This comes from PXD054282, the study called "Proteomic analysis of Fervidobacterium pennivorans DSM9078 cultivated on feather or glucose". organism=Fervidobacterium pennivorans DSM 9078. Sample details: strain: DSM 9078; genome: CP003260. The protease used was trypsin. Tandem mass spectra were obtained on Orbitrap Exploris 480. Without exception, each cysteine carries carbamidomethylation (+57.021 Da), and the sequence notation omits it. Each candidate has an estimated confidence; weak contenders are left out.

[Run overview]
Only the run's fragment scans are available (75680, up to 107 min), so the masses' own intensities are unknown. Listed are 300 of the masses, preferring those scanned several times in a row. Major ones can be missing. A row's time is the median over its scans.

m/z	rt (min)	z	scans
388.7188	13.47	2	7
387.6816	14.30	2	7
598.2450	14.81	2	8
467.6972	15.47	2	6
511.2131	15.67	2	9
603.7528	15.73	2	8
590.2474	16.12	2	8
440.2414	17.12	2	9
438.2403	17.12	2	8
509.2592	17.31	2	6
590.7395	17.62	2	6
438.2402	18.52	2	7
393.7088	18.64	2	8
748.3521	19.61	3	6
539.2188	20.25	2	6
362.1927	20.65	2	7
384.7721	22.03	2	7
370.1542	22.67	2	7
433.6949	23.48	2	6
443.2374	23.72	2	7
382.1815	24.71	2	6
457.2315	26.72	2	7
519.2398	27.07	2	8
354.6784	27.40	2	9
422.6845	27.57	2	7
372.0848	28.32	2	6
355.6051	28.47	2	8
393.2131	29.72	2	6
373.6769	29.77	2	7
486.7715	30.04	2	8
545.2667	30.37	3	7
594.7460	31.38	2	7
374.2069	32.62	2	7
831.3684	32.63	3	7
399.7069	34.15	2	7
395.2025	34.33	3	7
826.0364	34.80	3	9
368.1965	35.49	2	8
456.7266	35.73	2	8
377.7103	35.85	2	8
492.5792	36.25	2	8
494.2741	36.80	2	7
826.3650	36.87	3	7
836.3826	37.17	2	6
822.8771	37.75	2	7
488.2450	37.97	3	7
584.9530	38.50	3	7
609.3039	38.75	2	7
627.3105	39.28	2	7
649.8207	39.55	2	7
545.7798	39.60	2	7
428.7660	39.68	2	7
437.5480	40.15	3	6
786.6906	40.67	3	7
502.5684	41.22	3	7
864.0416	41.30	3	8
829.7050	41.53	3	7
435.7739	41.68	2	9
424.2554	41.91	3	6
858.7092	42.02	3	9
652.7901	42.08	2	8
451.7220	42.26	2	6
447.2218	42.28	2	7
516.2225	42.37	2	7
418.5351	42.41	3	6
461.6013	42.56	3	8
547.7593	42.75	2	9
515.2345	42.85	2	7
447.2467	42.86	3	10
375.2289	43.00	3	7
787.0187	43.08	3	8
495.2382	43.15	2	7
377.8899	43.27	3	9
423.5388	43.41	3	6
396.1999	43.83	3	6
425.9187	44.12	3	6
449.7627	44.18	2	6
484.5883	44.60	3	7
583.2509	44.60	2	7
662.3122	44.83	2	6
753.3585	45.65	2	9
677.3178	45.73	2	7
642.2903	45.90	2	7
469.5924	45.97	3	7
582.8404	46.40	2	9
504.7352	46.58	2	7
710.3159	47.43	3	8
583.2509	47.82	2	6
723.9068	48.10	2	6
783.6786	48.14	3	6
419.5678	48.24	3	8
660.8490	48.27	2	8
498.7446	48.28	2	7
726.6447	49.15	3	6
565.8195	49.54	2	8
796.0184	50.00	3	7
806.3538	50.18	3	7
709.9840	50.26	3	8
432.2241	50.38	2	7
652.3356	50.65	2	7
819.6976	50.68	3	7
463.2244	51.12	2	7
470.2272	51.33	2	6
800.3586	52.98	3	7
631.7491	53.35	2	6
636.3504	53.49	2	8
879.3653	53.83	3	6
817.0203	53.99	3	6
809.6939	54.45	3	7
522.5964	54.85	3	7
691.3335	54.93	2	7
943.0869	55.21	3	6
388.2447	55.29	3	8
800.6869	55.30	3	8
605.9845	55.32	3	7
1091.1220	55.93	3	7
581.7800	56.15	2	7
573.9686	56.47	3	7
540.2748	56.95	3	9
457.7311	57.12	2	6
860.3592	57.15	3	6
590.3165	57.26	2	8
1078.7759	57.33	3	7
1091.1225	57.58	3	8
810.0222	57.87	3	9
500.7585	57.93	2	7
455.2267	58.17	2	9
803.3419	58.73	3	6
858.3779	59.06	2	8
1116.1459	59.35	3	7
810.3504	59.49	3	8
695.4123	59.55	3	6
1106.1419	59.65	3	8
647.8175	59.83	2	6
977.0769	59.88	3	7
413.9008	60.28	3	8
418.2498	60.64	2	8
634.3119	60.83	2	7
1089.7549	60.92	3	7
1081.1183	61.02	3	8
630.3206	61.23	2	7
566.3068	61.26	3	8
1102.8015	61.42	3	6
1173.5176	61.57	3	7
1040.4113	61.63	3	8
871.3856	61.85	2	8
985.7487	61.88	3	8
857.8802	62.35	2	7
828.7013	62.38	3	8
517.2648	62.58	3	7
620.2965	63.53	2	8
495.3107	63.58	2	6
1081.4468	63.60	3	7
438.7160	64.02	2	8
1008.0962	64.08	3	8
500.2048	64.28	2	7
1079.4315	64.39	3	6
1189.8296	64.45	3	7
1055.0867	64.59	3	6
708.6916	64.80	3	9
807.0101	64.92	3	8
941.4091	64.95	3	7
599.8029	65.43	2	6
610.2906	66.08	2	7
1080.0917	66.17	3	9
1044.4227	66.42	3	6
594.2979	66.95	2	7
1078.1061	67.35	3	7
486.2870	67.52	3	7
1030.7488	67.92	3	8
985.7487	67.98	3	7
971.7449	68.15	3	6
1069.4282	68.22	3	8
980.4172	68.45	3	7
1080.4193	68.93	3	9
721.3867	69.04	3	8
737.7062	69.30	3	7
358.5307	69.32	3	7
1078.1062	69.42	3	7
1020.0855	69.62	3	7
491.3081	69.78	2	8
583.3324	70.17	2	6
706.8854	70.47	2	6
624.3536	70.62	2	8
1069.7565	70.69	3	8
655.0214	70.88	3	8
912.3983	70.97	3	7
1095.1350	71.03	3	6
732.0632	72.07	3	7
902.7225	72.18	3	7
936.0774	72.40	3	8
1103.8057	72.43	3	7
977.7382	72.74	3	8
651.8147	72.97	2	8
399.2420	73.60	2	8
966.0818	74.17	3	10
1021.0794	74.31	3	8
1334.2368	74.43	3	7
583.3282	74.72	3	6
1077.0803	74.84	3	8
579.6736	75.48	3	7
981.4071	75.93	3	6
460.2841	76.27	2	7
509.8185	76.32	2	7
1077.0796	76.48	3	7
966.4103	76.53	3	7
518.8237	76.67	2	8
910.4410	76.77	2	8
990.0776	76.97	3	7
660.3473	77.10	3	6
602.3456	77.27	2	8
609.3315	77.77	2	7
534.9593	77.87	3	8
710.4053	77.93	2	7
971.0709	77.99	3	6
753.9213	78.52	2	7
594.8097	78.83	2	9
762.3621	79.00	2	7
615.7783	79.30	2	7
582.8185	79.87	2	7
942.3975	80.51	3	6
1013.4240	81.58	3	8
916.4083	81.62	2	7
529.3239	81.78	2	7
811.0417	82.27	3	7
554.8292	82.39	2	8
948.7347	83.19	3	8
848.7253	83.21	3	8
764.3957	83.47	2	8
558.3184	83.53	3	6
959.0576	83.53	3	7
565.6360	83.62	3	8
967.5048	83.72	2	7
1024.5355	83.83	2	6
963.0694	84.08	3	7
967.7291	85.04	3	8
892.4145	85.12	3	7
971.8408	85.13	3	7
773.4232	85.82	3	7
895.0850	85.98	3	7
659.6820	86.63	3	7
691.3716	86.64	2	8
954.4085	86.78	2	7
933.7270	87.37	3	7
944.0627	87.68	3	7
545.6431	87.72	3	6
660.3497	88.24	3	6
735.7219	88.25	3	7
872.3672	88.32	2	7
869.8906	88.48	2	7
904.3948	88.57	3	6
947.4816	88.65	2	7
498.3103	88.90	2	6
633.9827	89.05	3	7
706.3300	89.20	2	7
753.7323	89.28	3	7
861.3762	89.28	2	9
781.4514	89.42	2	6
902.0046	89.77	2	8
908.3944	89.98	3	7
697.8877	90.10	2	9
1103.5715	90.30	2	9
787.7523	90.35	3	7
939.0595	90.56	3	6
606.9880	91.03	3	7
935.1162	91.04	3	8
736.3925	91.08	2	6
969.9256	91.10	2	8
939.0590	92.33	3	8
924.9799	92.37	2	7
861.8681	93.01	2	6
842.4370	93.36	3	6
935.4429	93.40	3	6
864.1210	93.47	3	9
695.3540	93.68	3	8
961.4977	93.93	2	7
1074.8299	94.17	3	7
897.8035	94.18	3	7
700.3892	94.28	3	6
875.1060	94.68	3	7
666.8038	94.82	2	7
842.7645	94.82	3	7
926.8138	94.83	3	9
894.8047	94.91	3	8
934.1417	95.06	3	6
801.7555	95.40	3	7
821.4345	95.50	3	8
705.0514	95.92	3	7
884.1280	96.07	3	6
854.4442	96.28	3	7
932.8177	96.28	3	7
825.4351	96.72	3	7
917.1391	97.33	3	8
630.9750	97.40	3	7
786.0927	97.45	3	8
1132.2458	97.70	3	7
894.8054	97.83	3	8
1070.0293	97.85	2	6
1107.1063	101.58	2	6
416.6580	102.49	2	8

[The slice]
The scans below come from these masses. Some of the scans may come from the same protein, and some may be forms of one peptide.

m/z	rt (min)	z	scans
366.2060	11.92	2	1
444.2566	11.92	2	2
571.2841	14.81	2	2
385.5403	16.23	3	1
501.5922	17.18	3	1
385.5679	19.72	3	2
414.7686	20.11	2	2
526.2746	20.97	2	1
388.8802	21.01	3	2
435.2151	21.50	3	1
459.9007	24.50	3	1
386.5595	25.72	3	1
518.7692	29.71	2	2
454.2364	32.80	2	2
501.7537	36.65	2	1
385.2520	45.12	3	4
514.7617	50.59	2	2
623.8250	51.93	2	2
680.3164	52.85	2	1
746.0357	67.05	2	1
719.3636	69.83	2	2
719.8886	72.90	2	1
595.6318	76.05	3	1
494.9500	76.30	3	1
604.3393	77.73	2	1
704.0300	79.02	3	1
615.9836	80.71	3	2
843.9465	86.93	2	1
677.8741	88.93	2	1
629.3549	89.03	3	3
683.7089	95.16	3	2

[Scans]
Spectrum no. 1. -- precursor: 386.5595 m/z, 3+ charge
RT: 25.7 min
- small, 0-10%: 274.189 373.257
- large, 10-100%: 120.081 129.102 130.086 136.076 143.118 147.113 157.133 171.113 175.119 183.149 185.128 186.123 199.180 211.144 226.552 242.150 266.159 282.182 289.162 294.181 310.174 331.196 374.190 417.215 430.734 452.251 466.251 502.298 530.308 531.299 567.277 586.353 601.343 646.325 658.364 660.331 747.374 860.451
Ranking: {"ILALTDNKNR": "99%"}
Source protein: Probable transcriptional regulatory protein Ferpe_1384 (Ferpe_1384, H9UD65)
Interpreted peaks:
y6 747.37
a2 199.18
y1 175.12
y6++ 374.19
y4 531.30
y7++ 430.73
y5 646.33
y8++ 466.25
y7 860.45
y2 289.16

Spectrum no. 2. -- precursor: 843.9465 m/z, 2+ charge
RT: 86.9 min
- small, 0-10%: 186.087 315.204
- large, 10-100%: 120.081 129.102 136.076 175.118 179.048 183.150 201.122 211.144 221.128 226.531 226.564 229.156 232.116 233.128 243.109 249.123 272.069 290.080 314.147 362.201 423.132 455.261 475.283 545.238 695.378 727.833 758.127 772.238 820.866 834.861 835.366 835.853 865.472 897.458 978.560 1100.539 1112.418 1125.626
Ranking: {"TFANQFLGIGYINTK": "99%"}
Source protein: SAM-dependent methyltransferase (Ferpe_0868, H9UBT9)
Interpreted peaks:
a2 221.13
y8 865.47
imm(F) 120.08
y6 695.38
b2 249.12
y9 978.56
imm(Y) 136.08
y1-H2O 129.10
y3 362.20
y10 1125.63
b5-NH3 545.24
y4 475.28
int ANQ 314.15
int NQ 243.11
int AN 186.09

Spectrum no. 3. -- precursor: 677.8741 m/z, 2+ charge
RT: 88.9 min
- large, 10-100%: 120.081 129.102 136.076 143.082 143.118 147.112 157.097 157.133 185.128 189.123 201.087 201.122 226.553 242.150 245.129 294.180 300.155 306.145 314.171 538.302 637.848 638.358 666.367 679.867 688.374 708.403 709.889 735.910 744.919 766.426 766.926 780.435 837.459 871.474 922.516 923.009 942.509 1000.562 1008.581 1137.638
Ranking: {"LAEVAYAVPFFK": "99%"}
Source protein: Tripartite tricarboxylate transporter substrate binding protein (Ferpe_0139, H9U9V1)
Interpreted peaks:
y4 538.30
b2 185.13
a2 157.13
y1-H2O 129.10
b3 314.17
imm(F) 120.08
y8 942.51
y7 871.47
y2 294.18
int AE 201.09
imm(Y) 136.08
y1 147.11
y6 708.40
int AEV 300.16
int PF 245.13
int AYA 306.15

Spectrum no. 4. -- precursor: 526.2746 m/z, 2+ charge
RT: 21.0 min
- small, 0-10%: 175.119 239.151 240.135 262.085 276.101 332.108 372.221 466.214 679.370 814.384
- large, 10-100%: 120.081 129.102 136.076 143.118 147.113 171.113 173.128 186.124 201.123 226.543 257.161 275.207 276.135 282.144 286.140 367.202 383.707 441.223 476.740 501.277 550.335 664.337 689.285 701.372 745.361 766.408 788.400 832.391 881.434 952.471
Ranking: {"VADSEFQKK": "99%"}
Source protein: Tripartite tricarboxylate transporter substrate binding protein (Ferpe_0139, H9U9V1)
Interpreted peaks:
a2 143.12
y1-H2O 129.10
y7 881.43
b2 171.11
y8 952.47
y6 766.41
y8++ 476.74
y4 550.34
y6++ 383.71
y2 275.21
y7++ 441.22
y1 147.11
imm(F) 120.08
int FQ 276.14
int QK 257.16
b3 286.14
y5 679.37
int DSE 332.11

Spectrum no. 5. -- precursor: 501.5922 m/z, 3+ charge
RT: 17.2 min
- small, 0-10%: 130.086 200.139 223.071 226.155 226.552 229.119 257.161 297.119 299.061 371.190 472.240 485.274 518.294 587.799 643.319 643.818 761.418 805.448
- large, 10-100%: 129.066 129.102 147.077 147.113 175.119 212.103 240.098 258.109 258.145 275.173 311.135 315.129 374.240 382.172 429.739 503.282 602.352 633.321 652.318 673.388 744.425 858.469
Ranking: {"AKEANMPKDTIER": "99%"}
Source protein: Probable transcriptional regulatory protein Ferpe_1384 (Ferpe_1384, H9UD65)
Interpreted peaks:
y7 858.47
y11++ 652.32
y5 633.32
y7++ 429.74
y1 175.12
y10++ 587.80
y6 761.42
y4 518.29
b2 200.14
y11-H2O++ 13C 643.82
y11-H2O++ 643.32
Probable co-eluting peptide: EQAAVEVQK, charge 2, m/z 501.27; its peaks: y1 147.11, b2 258.11, y2 275.17, y3 374.24, y4 503.28, y5 602.35, y6 673.39, y7 744.43

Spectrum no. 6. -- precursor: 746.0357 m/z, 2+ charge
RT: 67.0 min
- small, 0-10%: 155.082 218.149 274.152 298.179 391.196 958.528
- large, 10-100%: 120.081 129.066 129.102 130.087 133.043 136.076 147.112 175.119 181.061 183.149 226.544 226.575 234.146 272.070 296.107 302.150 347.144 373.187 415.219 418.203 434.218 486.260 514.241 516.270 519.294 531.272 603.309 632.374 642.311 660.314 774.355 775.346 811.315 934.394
Ranking: no confident match

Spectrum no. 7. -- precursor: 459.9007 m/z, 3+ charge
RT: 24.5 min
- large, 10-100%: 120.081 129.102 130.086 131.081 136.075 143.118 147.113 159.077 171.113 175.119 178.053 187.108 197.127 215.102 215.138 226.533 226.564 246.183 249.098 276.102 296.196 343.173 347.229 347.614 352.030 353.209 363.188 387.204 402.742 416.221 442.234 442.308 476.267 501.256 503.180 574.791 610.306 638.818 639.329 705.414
Ranking: {"TGAFLDQRENAR": "99%"}
Source protein: SAM-dependent methyltransferase (Ferpe_0868, H9UBT9)
Interpreted peaks:
y1 175.12
y6++ 387.20
y11++ 638.82
b2 159.08
imm(F) 120.08
a2 131.08
y9++ 574.79
y10++ 610.31
y8++ 501.26
y3-NH3 343.17

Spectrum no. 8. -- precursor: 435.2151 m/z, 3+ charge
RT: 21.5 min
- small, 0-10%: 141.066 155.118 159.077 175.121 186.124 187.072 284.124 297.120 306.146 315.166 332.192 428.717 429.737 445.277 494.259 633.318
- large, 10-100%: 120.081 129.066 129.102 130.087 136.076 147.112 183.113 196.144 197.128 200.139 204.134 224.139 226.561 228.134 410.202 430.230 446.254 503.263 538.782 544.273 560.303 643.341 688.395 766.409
Compared with scan 5, this peptide measures about 199.13 Da lighter. Shared peaks include that scan's y1, y5 and y7++.
Ranking: {"EANMPKDTIER": "80%", "another sequence or form": "20%"}
Source protein: Probable transcriptional regulatory protein Ferpe_1384 (Ferpe_1384, H9UD65), if the peptide is right
Interpreted peaks:
y1 175.12
b3-H2O 297.12
y5 633.32
y7++ 429.74

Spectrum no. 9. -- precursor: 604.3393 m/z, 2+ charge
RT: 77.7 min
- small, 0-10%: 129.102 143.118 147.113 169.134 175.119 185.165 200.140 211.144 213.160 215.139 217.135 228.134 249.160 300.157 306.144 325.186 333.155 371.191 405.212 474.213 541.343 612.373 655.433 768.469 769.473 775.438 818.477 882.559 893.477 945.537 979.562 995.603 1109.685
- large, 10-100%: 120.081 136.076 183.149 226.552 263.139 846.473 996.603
Ranking: {"KLAEVAYAVPF": "99%"}
Source protein: Tripartite tricarboxylate transporter substrate binding protein (Ferpe_0139, H9U9V1)
Interpreted peaks:
y2 263.14
imm(Y) 136.08
b8 846.47
imm(F) 120.08
b9 945.54
b6 612.37
b7 775.44
int VAYA 405.21
int AYA 306.14
a8 818.48
int AEV 300.16
int AEVA 371.19

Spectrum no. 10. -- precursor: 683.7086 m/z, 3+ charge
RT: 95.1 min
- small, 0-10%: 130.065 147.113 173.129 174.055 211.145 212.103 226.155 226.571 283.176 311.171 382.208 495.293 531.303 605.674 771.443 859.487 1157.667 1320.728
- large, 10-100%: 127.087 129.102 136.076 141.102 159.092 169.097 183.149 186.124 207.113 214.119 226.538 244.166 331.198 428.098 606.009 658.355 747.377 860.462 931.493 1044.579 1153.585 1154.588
Relative to scan 1, the neutral mass is about 891.45 Da heavier. The peaks in common include scan 1's y4, y6 and y7.
Ranking: {"YAPGGVALYILALTDNKNR": "90%"}
Source protein: Probable transcriptional regulatory protein Ferpe_1384 (Ferpe_1384, H9UD65)
Interpreted peaks:
imm(Y) 136.08
y8 931.49
int GGV 214.12
y9 1044.58
a2 207.11
y7 860.46
y6 747.38
y17+++ 13C 606.01
y16++ 859.49
int PGGV 311.17
y11 1320.73
y10 1157.67
int PGGVAL 495.29
int PGG 212.10
int PGGVA 382.21
y17+++ 605.67
y4 531.30

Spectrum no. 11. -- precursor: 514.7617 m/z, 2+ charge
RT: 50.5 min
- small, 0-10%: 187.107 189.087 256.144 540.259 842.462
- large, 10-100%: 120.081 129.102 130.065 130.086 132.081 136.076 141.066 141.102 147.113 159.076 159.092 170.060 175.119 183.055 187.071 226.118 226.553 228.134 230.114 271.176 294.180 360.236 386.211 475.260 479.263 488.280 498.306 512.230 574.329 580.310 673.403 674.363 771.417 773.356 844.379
Ranking: {"ADAPWNNLK": "99%"}
Source protein: Tripartite tricarboxylate transporter substrate binding protein (Ferpe_0139, H9U9V1)
Interpreted peaks:
y6++ 386.21
y1-H2O 129.10
b2 187.07
y6 771.42
y5 674.36
imm(W) 159.09
y1 147.11
a2 159.08
y4 488.28
y1-NH3 130.09
a3 230.11
int NL 228.13
y7 842.46

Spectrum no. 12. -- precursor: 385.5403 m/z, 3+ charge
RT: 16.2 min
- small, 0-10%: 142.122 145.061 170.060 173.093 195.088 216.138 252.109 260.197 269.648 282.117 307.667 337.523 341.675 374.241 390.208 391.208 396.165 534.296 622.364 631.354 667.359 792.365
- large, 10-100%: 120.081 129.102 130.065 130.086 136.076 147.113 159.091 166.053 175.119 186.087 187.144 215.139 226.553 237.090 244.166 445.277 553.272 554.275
Ranking: {"SGHNKWANIK": "99%"}
Source protein: Probable transcriptional regulatory protein Ferpe_1384 (Ferpe_1384, H9UD65)
Interpreted peaks:
y1-H2O 129.10
imm(W) 159.09
y1 147.11
y1-NH3 130.09
y4 445.28
b3 282.12
y8+++ 337.52
y5 631.35
y2 260.20
y3 374.24
b2 145.06
b4 396.17
y5-NH3++ 307.67
y9++ 534.30

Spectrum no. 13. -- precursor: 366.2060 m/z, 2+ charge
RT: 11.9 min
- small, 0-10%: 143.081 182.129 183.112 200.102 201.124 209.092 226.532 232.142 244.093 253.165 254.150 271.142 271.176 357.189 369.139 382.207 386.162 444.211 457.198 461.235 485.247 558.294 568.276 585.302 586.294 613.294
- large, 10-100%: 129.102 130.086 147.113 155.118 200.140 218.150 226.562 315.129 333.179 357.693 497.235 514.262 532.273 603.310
Ranking: {"KAAQDAK": "99%"}
Source protein: Probable transcriptional regulatory protein Ferpe_1384 (Ferpe_1384, H9UD65)
Interpreted peaks:
y1-H2O 129.10
y2 218.15
y6 603.31
y1 147.11
y5 532.27
y1-NH3 130.09
b5 514.26
prec-NH3++ 357.69
b5-NH3 497.24
int AQD 315.13
b2 200.14
y3 333.18
b2-NH3 183.11
int QD 244.09
y4 461.24
y4-NH3 444.21
b4-NH3 382.21
int AA 143.08
b6 585.30
int AQ 200.10
b2-H2O 182.13
b3-NH3 254.15
b3-H2O 253.17
b3 271.18
b6-NH3 568.28
y2-NH3 201.12
int AAQ 271.14

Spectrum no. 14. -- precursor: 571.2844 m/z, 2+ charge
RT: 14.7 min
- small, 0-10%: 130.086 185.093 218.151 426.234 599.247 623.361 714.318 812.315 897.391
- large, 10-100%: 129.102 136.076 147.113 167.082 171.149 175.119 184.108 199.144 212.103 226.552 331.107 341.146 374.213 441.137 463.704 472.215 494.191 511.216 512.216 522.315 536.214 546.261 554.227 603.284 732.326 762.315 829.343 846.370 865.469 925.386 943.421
Ranking: {"VVPNEGGDAQR": "99%"}
Source protein: Tripartite tricarboxylate transporter substrate binding protein (Ferpe_0139, H9U9V1)
Interpreted peaks:
y9 943.42
y9++ 472.22
y8 846.37
y7 732.33
y6 603.28
a2 171.15
int PN 212.10
y9-NH3++ 463.70
y1 175.12
y3 374.21
b2 199.14
int PNE 341.15
y5 546.26
y8-NH3 829.34
int PN-CO 184.11
y7-H2O 714.32

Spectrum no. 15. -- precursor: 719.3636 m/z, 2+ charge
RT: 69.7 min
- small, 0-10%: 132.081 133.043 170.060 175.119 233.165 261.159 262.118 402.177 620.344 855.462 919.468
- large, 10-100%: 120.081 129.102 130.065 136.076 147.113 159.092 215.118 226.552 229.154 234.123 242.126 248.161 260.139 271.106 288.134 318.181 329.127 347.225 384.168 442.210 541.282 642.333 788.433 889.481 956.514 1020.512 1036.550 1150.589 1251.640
Ranking: {"WTNFTPACIVTK": "99%"}
Source protein: Tripartite tricarboxylate transporter substrate binding protein (Ferpe_0139, H9U9V1)
Interpreted peaks:
y7 788.43
imm(W) 159.09
imm(F) 120.08
y8 889.48
y10 1150.59
int PACI 442.21
y1-H2O 129.10
int PAC 329.13
b2 288.13
y9 1036.55
a2 260.14
int PACIV 541.28
y2 248.16
y1 147.11
b3-H2O 384.17
y11 1251.64
y3 347.23
int NF-CO 234.12
b3 402.18
int NF 262.12
imm(C(cam)) 133.04
y5 620.34

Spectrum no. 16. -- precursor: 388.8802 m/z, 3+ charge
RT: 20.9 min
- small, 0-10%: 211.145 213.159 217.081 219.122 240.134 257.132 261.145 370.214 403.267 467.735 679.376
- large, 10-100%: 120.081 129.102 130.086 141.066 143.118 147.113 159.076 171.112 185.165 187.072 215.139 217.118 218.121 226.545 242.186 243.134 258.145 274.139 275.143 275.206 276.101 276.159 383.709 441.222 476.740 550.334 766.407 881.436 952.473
Compared with scan 4, this peptide measures about 113.08 Da heavier. The peaks in common include scan 4's y4, y5, y6, y6++, y7, y7++, y8 and y8++.
Ranking: {"IVADSEFQKK": "99%"}
Source protein: Tripartite tricarboxylate transporter substrate binding protein (Ferpe_0139, H9U9V1)
Interpreted peaks:
y1-H2O 129.10
y1 147.11
a2 185.17
y7 881.44
y6 766.41
y1-NH3 130.09
int VA-CO 143.12
y6++ 383.71
y4 550.33
int AD 187.07
y8 952.47
int VA 171.11
y2 275.21
y7++ 441.22
y8++ 476.74
int AD-CO 159.08
imm(F) 120.08
b2 213.16
y8-H2O++ 467.74
y5 679.38
y3 403.27
int SE 217.08

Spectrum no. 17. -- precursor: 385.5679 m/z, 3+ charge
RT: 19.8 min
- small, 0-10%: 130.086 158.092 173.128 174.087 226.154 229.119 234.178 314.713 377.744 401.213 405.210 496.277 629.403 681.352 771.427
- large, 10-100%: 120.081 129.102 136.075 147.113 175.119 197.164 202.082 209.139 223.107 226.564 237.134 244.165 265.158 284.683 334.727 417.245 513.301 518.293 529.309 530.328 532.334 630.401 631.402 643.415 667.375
Ranking: {"KGVVEIPREK": "90%"}
Source protein: Probable transcriptional regulatory protein Ferpe_1384 (Ferpe_1384, H9UD65)
Interpreted peaks:
y1-H2O 129.10
y4 529.31
y1 147.11
b5 513.30
y4++ 265.16
y1-NH3 130.09
b5-NH3 496.28

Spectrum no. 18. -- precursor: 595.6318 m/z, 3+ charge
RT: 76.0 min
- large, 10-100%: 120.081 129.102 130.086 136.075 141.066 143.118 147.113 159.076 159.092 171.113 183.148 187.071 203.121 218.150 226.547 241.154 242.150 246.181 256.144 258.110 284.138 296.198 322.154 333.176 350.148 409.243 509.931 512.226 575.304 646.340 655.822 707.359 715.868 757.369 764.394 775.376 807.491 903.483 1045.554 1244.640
Relative to scan 11, the neutral mass is about 756.36 Da heavier. Shared peaks include scan 11's b2 and y1. Shifted by that mass, divided by the ion's charge: scan 11's y4 to 1244.64 (y11 here), y6++ to 764.39 (y13++ here).
Ranking: {"ADAPWNNLKEAIEDAK": "99%"}
Source protein: Tripartite tricarboxylate transporter substrate binding protein (Ferpe_0139, H9U9V1)
Interpreted peaks:
b2 187.07
y1-H2O 129.10
y2 218.15
y13++ 764.39
y1 147.11
a2 159.08
y12++ 715.87
y7 775.38
y13+++ 509.93
imm(W) 159.09
y8 903.48
y6 646.34
int PW-CO 256.14
int PW 284.14
y12-NH3++ 707.36
int PWNN 512.23
y11 1244.64
y1-NH3 130.09
y3 333.18
b3 258.11
y5 575.30
y7-H2O 757.37

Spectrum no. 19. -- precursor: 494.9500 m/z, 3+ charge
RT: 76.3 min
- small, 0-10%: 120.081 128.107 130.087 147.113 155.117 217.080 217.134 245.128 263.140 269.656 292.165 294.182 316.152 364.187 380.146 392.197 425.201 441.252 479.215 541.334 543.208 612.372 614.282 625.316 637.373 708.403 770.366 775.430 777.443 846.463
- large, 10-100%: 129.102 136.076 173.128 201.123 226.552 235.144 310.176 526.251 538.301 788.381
Against scan 3, the neutral mass is about 128.09 Da heavier. The peaks in common include scan 3's y1, y2, y4 and y6.
Ranking: {"KLAEVAYAVPFFK": "99%"}
Source protein: Tripartite tricarboxylate transporter substrate binding protein (Ferpe_0139, H9U9V1)
Interpreted peaks:
imm(Y) 136.08
y4 538.30
y1-H2O 129.10
imm(F) 120.08
y1 147.11
b6 612.37
y2 294.18
b5 541.33
b7 775.43
int PFF 392.20
b8 846.46
y6 708.40
y4++ 269.66
y3 441.25
y1-NH3 130.09
y5 637.37

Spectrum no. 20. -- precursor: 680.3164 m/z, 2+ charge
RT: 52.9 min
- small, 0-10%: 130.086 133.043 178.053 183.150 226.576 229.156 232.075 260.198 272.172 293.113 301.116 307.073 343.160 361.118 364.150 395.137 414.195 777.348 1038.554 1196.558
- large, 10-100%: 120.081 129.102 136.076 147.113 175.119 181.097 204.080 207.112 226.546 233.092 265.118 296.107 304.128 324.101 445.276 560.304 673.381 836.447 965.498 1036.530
Ranking: {"YCAEYIDNAIK": "99%"}
Source protein: Uncharacterized protein (Ferpe_0643, H9UB79)
Interpreted peaks:
imm(Y) 136.08
y9 1036.53
b2 324.10
y7 836.45
y1-H2O 129.10
y5 560.30
y8 965.50
int CA-CO 204.08
int EY-CO 265.12
y4 445.28
y1 147.11
y6 673.38
a2 296.11
imm(C(cam)) 133.04
int DNA 301.12
int CA 232.08
y10 1196.56
int CAE 361.12
int IDNA 414.20
b3 395.14
int AEY 364.15
y1-NH3 130.09
int IDN 343.16
int EY 293.11
y2 260.20

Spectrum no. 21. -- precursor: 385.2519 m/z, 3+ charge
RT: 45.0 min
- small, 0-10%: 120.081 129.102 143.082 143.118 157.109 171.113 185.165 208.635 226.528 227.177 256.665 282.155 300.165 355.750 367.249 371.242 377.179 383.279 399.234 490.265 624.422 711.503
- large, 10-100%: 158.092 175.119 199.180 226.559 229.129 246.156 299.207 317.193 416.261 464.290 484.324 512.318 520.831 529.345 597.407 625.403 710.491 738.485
Ranking: {"IIREIIVAAR": "99%"}
Source protein: Probable transcriptional regulatory protein Ferpe_1384 (Ferpe_1384, H9UD65)
Interpreted peaks:
y4 416.26
y3 317.19
b5 625.40
y1 175.12
a5 597.41
b4 512.32
y9++ 520.83
b6 738.49
y5 529.35
a4 484.32
y8++ 464.29
y2-NH3 229.13
y2 246.16
a6 710.49
y1-NH3 158.09
a2 199.18
y4-NH3 399.23
y3-NH3 300.17
int VA 171.11
b4++ 256.67
b3 383.28
b2 227.18
y4++ 208.64
int AA 143.08
y1-H2O 157.11
int VA-CO 143.12

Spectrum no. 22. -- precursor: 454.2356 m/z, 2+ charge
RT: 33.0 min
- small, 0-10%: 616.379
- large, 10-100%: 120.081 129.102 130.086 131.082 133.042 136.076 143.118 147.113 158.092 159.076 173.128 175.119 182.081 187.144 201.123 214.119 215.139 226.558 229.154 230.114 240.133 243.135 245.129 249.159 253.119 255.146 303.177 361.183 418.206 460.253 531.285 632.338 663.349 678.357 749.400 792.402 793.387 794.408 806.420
Ranking: {"TGAFLDQR": "99%"}
Source protein: SAM-dependent methyltransferase (Ferpe_0868, H9UBT9)
Interpreted peaks:
y2 303.18
b2 159.08
imm(F) 120.08
y5 678.36
y1 175.12
y4 531.29
b3 230.11
y6 749.40
y7 806.42
y3 418.21
a2 131.08
y1-NH3 158.09

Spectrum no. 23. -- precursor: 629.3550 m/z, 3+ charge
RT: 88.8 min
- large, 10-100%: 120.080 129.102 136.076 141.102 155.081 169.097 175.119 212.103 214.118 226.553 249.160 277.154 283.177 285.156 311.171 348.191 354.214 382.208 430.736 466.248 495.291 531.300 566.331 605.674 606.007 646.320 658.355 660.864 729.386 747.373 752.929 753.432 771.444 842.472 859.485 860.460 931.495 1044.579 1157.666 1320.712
Against scan 10, the neutral mass is about 163.06 Da lighter. Recurring here: scan 10's y6, y7, y8, y9, y10, y11, y16++ and y17+++.
Ranking: {"APGGVALYILALTDNKNR": "99%"}
Source protein: Probable transcriptional regulatory protein Ferpe_1384 (Ferpe_1384, H9UD65)
Interpreted peaks:
y8 931.50
y7 860.46
y6 747.37
y9 1044.58
a2 141.10
imm(Y) 136.08
y17+++ 13C 606.01
y4 531.30
y10 1157.67
b2 169.10
b8 729.39
b9 842.47
y16++ 859.49
y5 646.32
int LY-CO 249.16
y11 1320.71
y17+++ 605.67
int PGGVAL 495.29
int PGGV 311.17
int LY 277.15
b5 382.21
y13++ 13C 753.43
a5 354.21
y13++ 752.93
int PG 155.08
int GGVA 285.16
y7++ 430.74
int PGG 212.10
int GGV 214.12
y8++ 466.25
b7 566.33
y11++ 660.86
y1 175.12
int ALY 348.19

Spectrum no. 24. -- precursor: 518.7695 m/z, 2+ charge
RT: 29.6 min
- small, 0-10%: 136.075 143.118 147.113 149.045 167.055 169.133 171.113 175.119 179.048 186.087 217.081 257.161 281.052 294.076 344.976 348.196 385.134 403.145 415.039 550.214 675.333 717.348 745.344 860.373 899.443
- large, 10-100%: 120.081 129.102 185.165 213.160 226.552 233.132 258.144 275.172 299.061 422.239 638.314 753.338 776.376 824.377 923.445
Against scan 16, the neutral mass is about 128.09 Da lighter. Shared peaks include that scan's b2 and y1. Shifted by that mass: scan 16's y3 to 275.17 (y2 here), y4 to 422.24 (y3 here), y6 to 638.31 (y5 here), y7 to 753.34 (y6 here), y8 to 824.38 (y7 here).
Ranking: {"IVADSEFQK": "99%"}
Source protein: Tripartite tricarboxylate transporter substrate binding protein (Ferpe_0139, H9U9V1)
Interpreted peaks:
a2 185.17
y7 824.38
b2 213.16
y8 923.45
y5 638.31
y3 422.24
y1-H2O 129.10
y2-NH3 258.14
y6 753.34
imm(F) 120.08
y2 275.17
y1 147.11
int ADSE 403.15
int VA 171.11
y2-H2O 257.16
int VA-CO 143.12
int SE 217.08

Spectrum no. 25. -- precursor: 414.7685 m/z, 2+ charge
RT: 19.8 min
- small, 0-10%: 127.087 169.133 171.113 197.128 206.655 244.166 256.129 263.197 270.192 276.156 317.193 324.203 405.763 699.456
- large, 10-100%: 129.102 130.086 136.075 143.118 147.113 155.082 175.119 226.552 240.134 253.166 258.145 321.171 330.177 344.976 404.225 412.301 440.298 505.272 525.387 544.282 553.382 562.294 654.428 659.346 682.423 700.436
Ranking: {"LRAVLEK": "98%"}
Source protein: Probable transcriptional regulatory protein Ferpe_1384 (Ferpe_1384, H9UD65)
Interpreted peaks:
y1-H2O 129.10
y1 147.11
y1-NH3 130.09
b6 682.42
b5 553.38
a6 654.43
b4 440.30
a5 525.39
y2-H2O 258.15
a4 412.30
b2-NH3 253.17
y2 276.16
prec-H2O++ 405.76
b3-NH3 324.20
b2 270.19

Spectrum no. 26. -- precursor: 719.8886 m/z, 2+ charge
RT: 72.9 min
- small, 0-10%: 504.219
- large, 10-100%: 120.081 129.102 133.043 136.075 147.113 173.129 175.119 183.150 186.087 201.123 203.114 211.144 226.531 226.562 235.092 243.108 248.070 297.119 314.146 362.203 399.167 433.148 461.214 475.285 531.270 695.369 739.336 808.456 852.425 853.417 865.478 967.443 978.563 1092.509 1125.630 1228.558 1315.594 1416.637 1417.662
Compared with scan 2, this peptide measures about 248.12 Da lighter. The peaks in common include scan 2's y3, y4, y6, y8, y9 and y10.
Ranking: {"ANQFLGIGYINTK": "99%"}
Source protein: SAM-dependent methyltransferase (Ferpe_0868, H9UBT9)
Interpreted peaks:
y8 865.48
imm(F) 120.08
b3 314.15
y6 695.37
y9 978.56
y1-H2O 129.10
y3 362.20
b2 186.09
imm(Y) 136.08
y4 475.29
b3-NH3 297.12
y10 1125.63
y7 808.46
y1 147.11
b4 461.21
int NQ 243.11

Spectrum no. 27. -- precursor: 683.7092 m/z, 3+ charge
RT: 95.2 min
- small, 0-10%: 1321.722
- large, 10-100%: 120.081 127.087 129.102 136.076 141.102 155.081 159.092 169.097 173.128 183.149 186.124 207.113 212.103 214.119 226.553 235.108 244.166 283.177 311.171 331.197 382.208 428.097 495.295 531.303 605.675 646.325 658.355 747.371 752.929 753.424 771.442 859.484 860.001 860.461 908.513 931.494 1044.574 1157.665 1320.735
Same precursor as scan 10 and at about the same time. Recurring here: scan 10's y6, y7, y8, y9, y10, y11, y16++ and y17+++.
Ranking: {"YAPGGVALYILALTDNKNR": "99%"}
Source protein: Probable transcriptional regulatory protein Ferpe_1384 (Ferpe_1384, H9UD65)
Interpreted peaks:
imm(Y) 136.08
y8 931.49
y9 1044.57
a2 207.11
y7 860.46
y6 747.37
y11 1320.74
int GGV 214.12
int PGGV 311.17
y17+++ 605.68
y10 1157.67
y16++ 859.48
int PGG 212.10
int PGGVAL 495.30
b2 235.11
y4 531.30
int PGGVA 382.21
y13++ 13C 753.42
y13++ 752.93
y5 646.33

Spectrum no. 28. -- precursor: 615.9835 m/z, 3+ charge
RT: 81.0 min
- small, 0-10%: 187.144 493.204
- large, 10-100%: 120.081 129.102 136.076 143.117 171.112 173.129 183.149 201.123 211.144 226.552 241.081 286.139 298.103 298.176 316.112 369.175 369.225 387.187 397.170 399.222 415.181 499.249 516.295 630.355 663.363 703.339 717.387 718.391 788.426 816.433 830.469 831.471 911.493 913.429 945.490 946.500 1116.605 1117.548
Ranking: {"SLKFPM[+15.9949]TNTFFFPPR": "90%"}
Source protein: Tripartite tricarboxylate transporter substrate binding protein (Ferpe_0139, H9U9V1)
Interpreted peaks:
imm(F) 120.08
y5 663.36
y4 516.30
a2 173.13
y3 369.23
b2 201.12

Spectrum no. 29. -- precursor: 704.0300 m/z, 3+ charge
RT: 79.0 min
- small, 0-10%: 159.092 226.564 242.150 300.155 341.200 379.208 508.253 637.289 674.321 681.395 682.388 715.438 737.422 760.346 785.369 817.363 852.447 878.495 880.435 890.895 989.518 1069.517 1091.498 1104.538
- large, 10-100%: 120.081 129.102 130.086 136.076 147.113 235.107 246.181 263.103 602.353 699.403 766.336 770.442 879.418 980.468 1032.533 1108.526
Ranking: {"WYHQAVLGNYYLGVADIK": "90%"}
Source protein: Tripartite tricarboxylate transporter substrate binding protein (Ferpe_0139, H9U9V1)
Interpreted peaks:
imm(Y) 136.08
y1 147.11
y1-H2O 129.10
b3-H2O++ 235.11
y1-NH3 130.09
y6 602.35
y7 715.44
int ADI 300.16
b7-H2O 880.44
imm(W) 159.09
b6 785.37
y8 878.50
b9 1069.52

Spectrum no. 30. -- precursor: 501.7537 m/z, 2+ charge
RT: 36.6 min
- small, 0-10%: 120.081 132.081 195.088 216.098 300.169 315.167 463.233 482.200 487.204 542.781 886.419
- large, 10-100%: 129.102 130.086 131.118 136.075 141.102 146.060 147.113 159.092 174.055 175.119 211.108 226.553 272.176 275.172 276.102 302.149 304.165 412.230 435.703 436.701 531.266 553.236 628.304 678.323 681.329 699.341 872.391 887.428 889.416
Ranking: no peptide assigned

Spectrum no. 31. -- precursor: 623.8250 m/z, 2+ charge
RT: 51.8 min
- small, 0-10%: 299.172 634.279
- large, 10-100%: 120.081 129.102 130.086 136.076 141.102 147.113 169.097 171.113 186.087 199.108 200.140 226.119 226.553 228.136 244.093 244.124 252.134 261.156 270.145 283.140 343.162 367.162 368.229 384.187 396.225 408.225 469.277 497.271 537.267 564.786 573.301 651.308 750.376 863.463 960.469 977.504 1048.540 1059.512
Ranking: {"TPANIVNEFNK": "99%"}
Source protein: Tripartite tricarboxylate transporter substrate binding protein (Ferpe_0139, H9U9V1)
Interpreted peaks:
y1-H2O 129.10
y6 750.38
a2 171.11
y9 1048.54
y8 977.50
b2 199.11
y5 651.31
int PAN 283.14
y2 261.16
imm(F) 120.08
b4 384.19
y7 863.46
int PA-CO 141.10
b3 270.15
y1 147.11
y3 408.23
y10++ 573.30
int PA 169.10
int AN 186.09
y1-NH3 130.09
int PANI 396.23
b3-H2O 252.13
b5 497.27
y4 537.27
int NE 244.09
b4-NH3 367.16
a5 469.28
int NI-CO 200.14
int VNE 343.16
y8-NH3 960.47
int NI 228.14
y10-NH3++ 564.79
y5-NH3 634.28
int ANI 299.17

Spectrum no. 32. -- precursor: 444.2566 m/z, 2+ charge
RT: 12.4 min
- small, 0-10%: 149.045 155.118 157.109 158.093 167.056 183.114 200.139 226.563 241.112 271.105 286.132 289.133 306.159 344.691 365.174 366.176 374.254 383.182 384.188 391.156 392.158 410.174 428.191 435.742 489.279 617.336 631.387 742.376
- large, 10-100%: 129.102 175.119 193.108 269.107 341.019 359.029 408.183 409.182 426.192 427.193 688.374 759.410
Against scan 13, this peptide measures about 156.10 Da heavier. Shared peaks include scan 13's b2. Shifted by that mass: that scan's y2 to 374.25 (y3 here), y3 to 489.28 (y4 here), y4 to 617.34 (y5 here), y5 to 688.37 (y6 here), y6 to 759.41 (y7 here).
Ranking: {"KAAQDAKR": "99%"}
Source protein: Probable transcriptional regulatory protein Ferpe_1384 (Ferpe_1384, H9UD65)
Interpreted peaks:
y1 175.12
y7 759.41
y6 688.37
prec-NH3++ 435.74
y3 374.25
y1-NH3 158.09
y5 617.34
y4 489.28
b2-NH3 183.11
y1-H2O 157.11
b2 200.14
y6++ 344.69

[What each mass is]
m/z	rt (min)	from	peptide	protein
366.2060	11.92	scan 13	KAAQDAK	Probable transcriptional regulatory protein Ferpe_1384 (H9UD65)
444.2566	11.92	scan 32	KAAQDAKR	Probable transcriptional regulatory protein Ferpe_1384 (H9UD65)
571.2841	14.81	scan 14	VVPNEGGDAQR	Tripartite tricarboxylate transporter substrate binding protein (H9U9V1)
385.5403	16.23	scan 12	SGHNKWANIK	Probable transcriptional regulatory protein Ferpe_1384 (H9UD65)
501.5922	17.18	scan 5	AKEANMPKDTIER	Probable transcriptional regulatory protein Ferpe_1384 (H9UD65)
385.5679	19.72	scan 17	KGVVEIPREK	Probable transcriptional regulatory protein Ferpe_1384 (H9UD65)
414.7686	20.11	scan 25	LRAVLEK	Probable transcriptional regulatory protein Ferpe_1384 (H9UD65)
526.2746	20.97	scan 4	VADSEFQKK	Tripartite tricarboxylate transporter substrate binding protein (H9U9V1)
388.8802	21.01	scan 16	IVADSEFQKK	Tripartite tricarboxylate transporter substrate binding protein (H9U9V1)
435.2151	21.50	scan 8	EANMPKDTIER (uncertain)	Probable transcriptional regulatory protein Ferpe_1384 (H9UD65), if the peptide is right
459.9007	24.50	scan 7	TGAFLDQRENAR	SAM-dependent methyltransferase (H9UBT9)
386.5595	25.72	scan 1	ILALTDNKNR	Probable transcriptional regulatory protein Ferpe_1384 (H9UD65)
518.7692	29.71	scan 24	IVADSEFQK	Tripartite tricarboxylate transporter substrate binding protein (H9U9V1)
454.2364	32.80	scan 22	TGAFLDQR	SAM-dependent methyltransferase (H9UBT9)
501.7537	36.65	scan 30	unknown	-
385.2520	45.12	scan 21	IIREIIVAAR	Probable transcriptional regulatory protein Ferpe_1384 (H9UD65)
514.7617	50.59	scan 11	ADAPWNNLK	Tripartite tricarboxylate transporter substrate binding protein (H9U9V1)
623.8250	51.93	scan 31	TPANIVNEFNK	Tripartite tricarboxylate transporter substrate binding protein (H9U9V1)
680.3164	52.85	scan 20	YCAEYIDNAIK	Uncharacterized protein (H9UB79)
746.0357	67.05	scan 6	unknown	-
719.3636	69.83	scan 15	WTNFTPACIVTK	Tripartite tricarboxylate transporter substrate binding protein (H9U9V1)
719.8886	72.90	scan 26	ANQFLGIGYINTK	SAM-dependent methyltransferase (H9UBT9)
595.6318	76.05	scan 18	ADAPWNNLKEAIEDAK	Tripartite tricarboxylate transporter substrate binding protein (H9U9V1)
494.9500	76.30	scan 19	KLAEVAYAVPFFK	Tripartite tricarboxylate transporter substrate binding protein (H9U9V1)
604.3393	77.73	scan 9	KLAEVAYAVPF	Tripartite tricarboxylate transporter substrate binding protein (H9U9V1)
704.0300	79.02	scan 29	WYHQAVLGNYYLGVADIK	Tripartite tricarboxylate transporter substrate binding protein (H9U9V1)
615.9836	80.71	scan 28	SLKFPM[+15.9949]TNTFFFPPR	Tripartite tricarboxylate transporter substrate binding protein (H9U9V1)
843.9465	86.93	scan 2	TFANQFLGIGYINTK	SAM-dependent methyltransferase (H9UBT9)
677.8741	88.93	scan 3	LAEVAYAVPFFK	Tripartite tricarboxylate transporter substrate binding protein (H9U9V1)
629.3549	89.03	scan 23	APGGVALYILALTDNKNR	Probable transcriptional regulatory protein Ferpe_1384 (H9UD65)
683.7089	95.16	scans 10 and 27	YAPGGVALYILALTDNKNR	Probable transcriptional regulatory protein Ferpe_1384 (H9UD65)

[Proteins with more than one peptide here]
- Scans 1, 5, 10, 12, 13, 17, 21, 23, 25, 27 and 32: 10 peptides of Probable transcriptional regulatory protein Ferpe_1384 (Ferpe_1384, H9UD65). These scans cover residues 2-11, 14-21, 28-37, 49-68, 90-108 and 137-146 of its 252 residues. Scan 8 may belong here too.
- Scans 2, 7, 22 and 26: 4 peptides of SAM-dependent methyltransferase (Ferpe_0868, H9UBT9). These scans cover residues 47-61 and 199-210 of its 397 residues.
- Scans 3, 4, 9, 11, 14, 15, 16, 18, 19, 24, 28, 29 and 31: 13 peptides of Tripartite tricarboxylate transporter substrate binding protein (Ferpe_0139, H9U9V1). These scans cover residues 91-120, 129-144, 177-187, 242-267 and 272-293 of its 317 residues.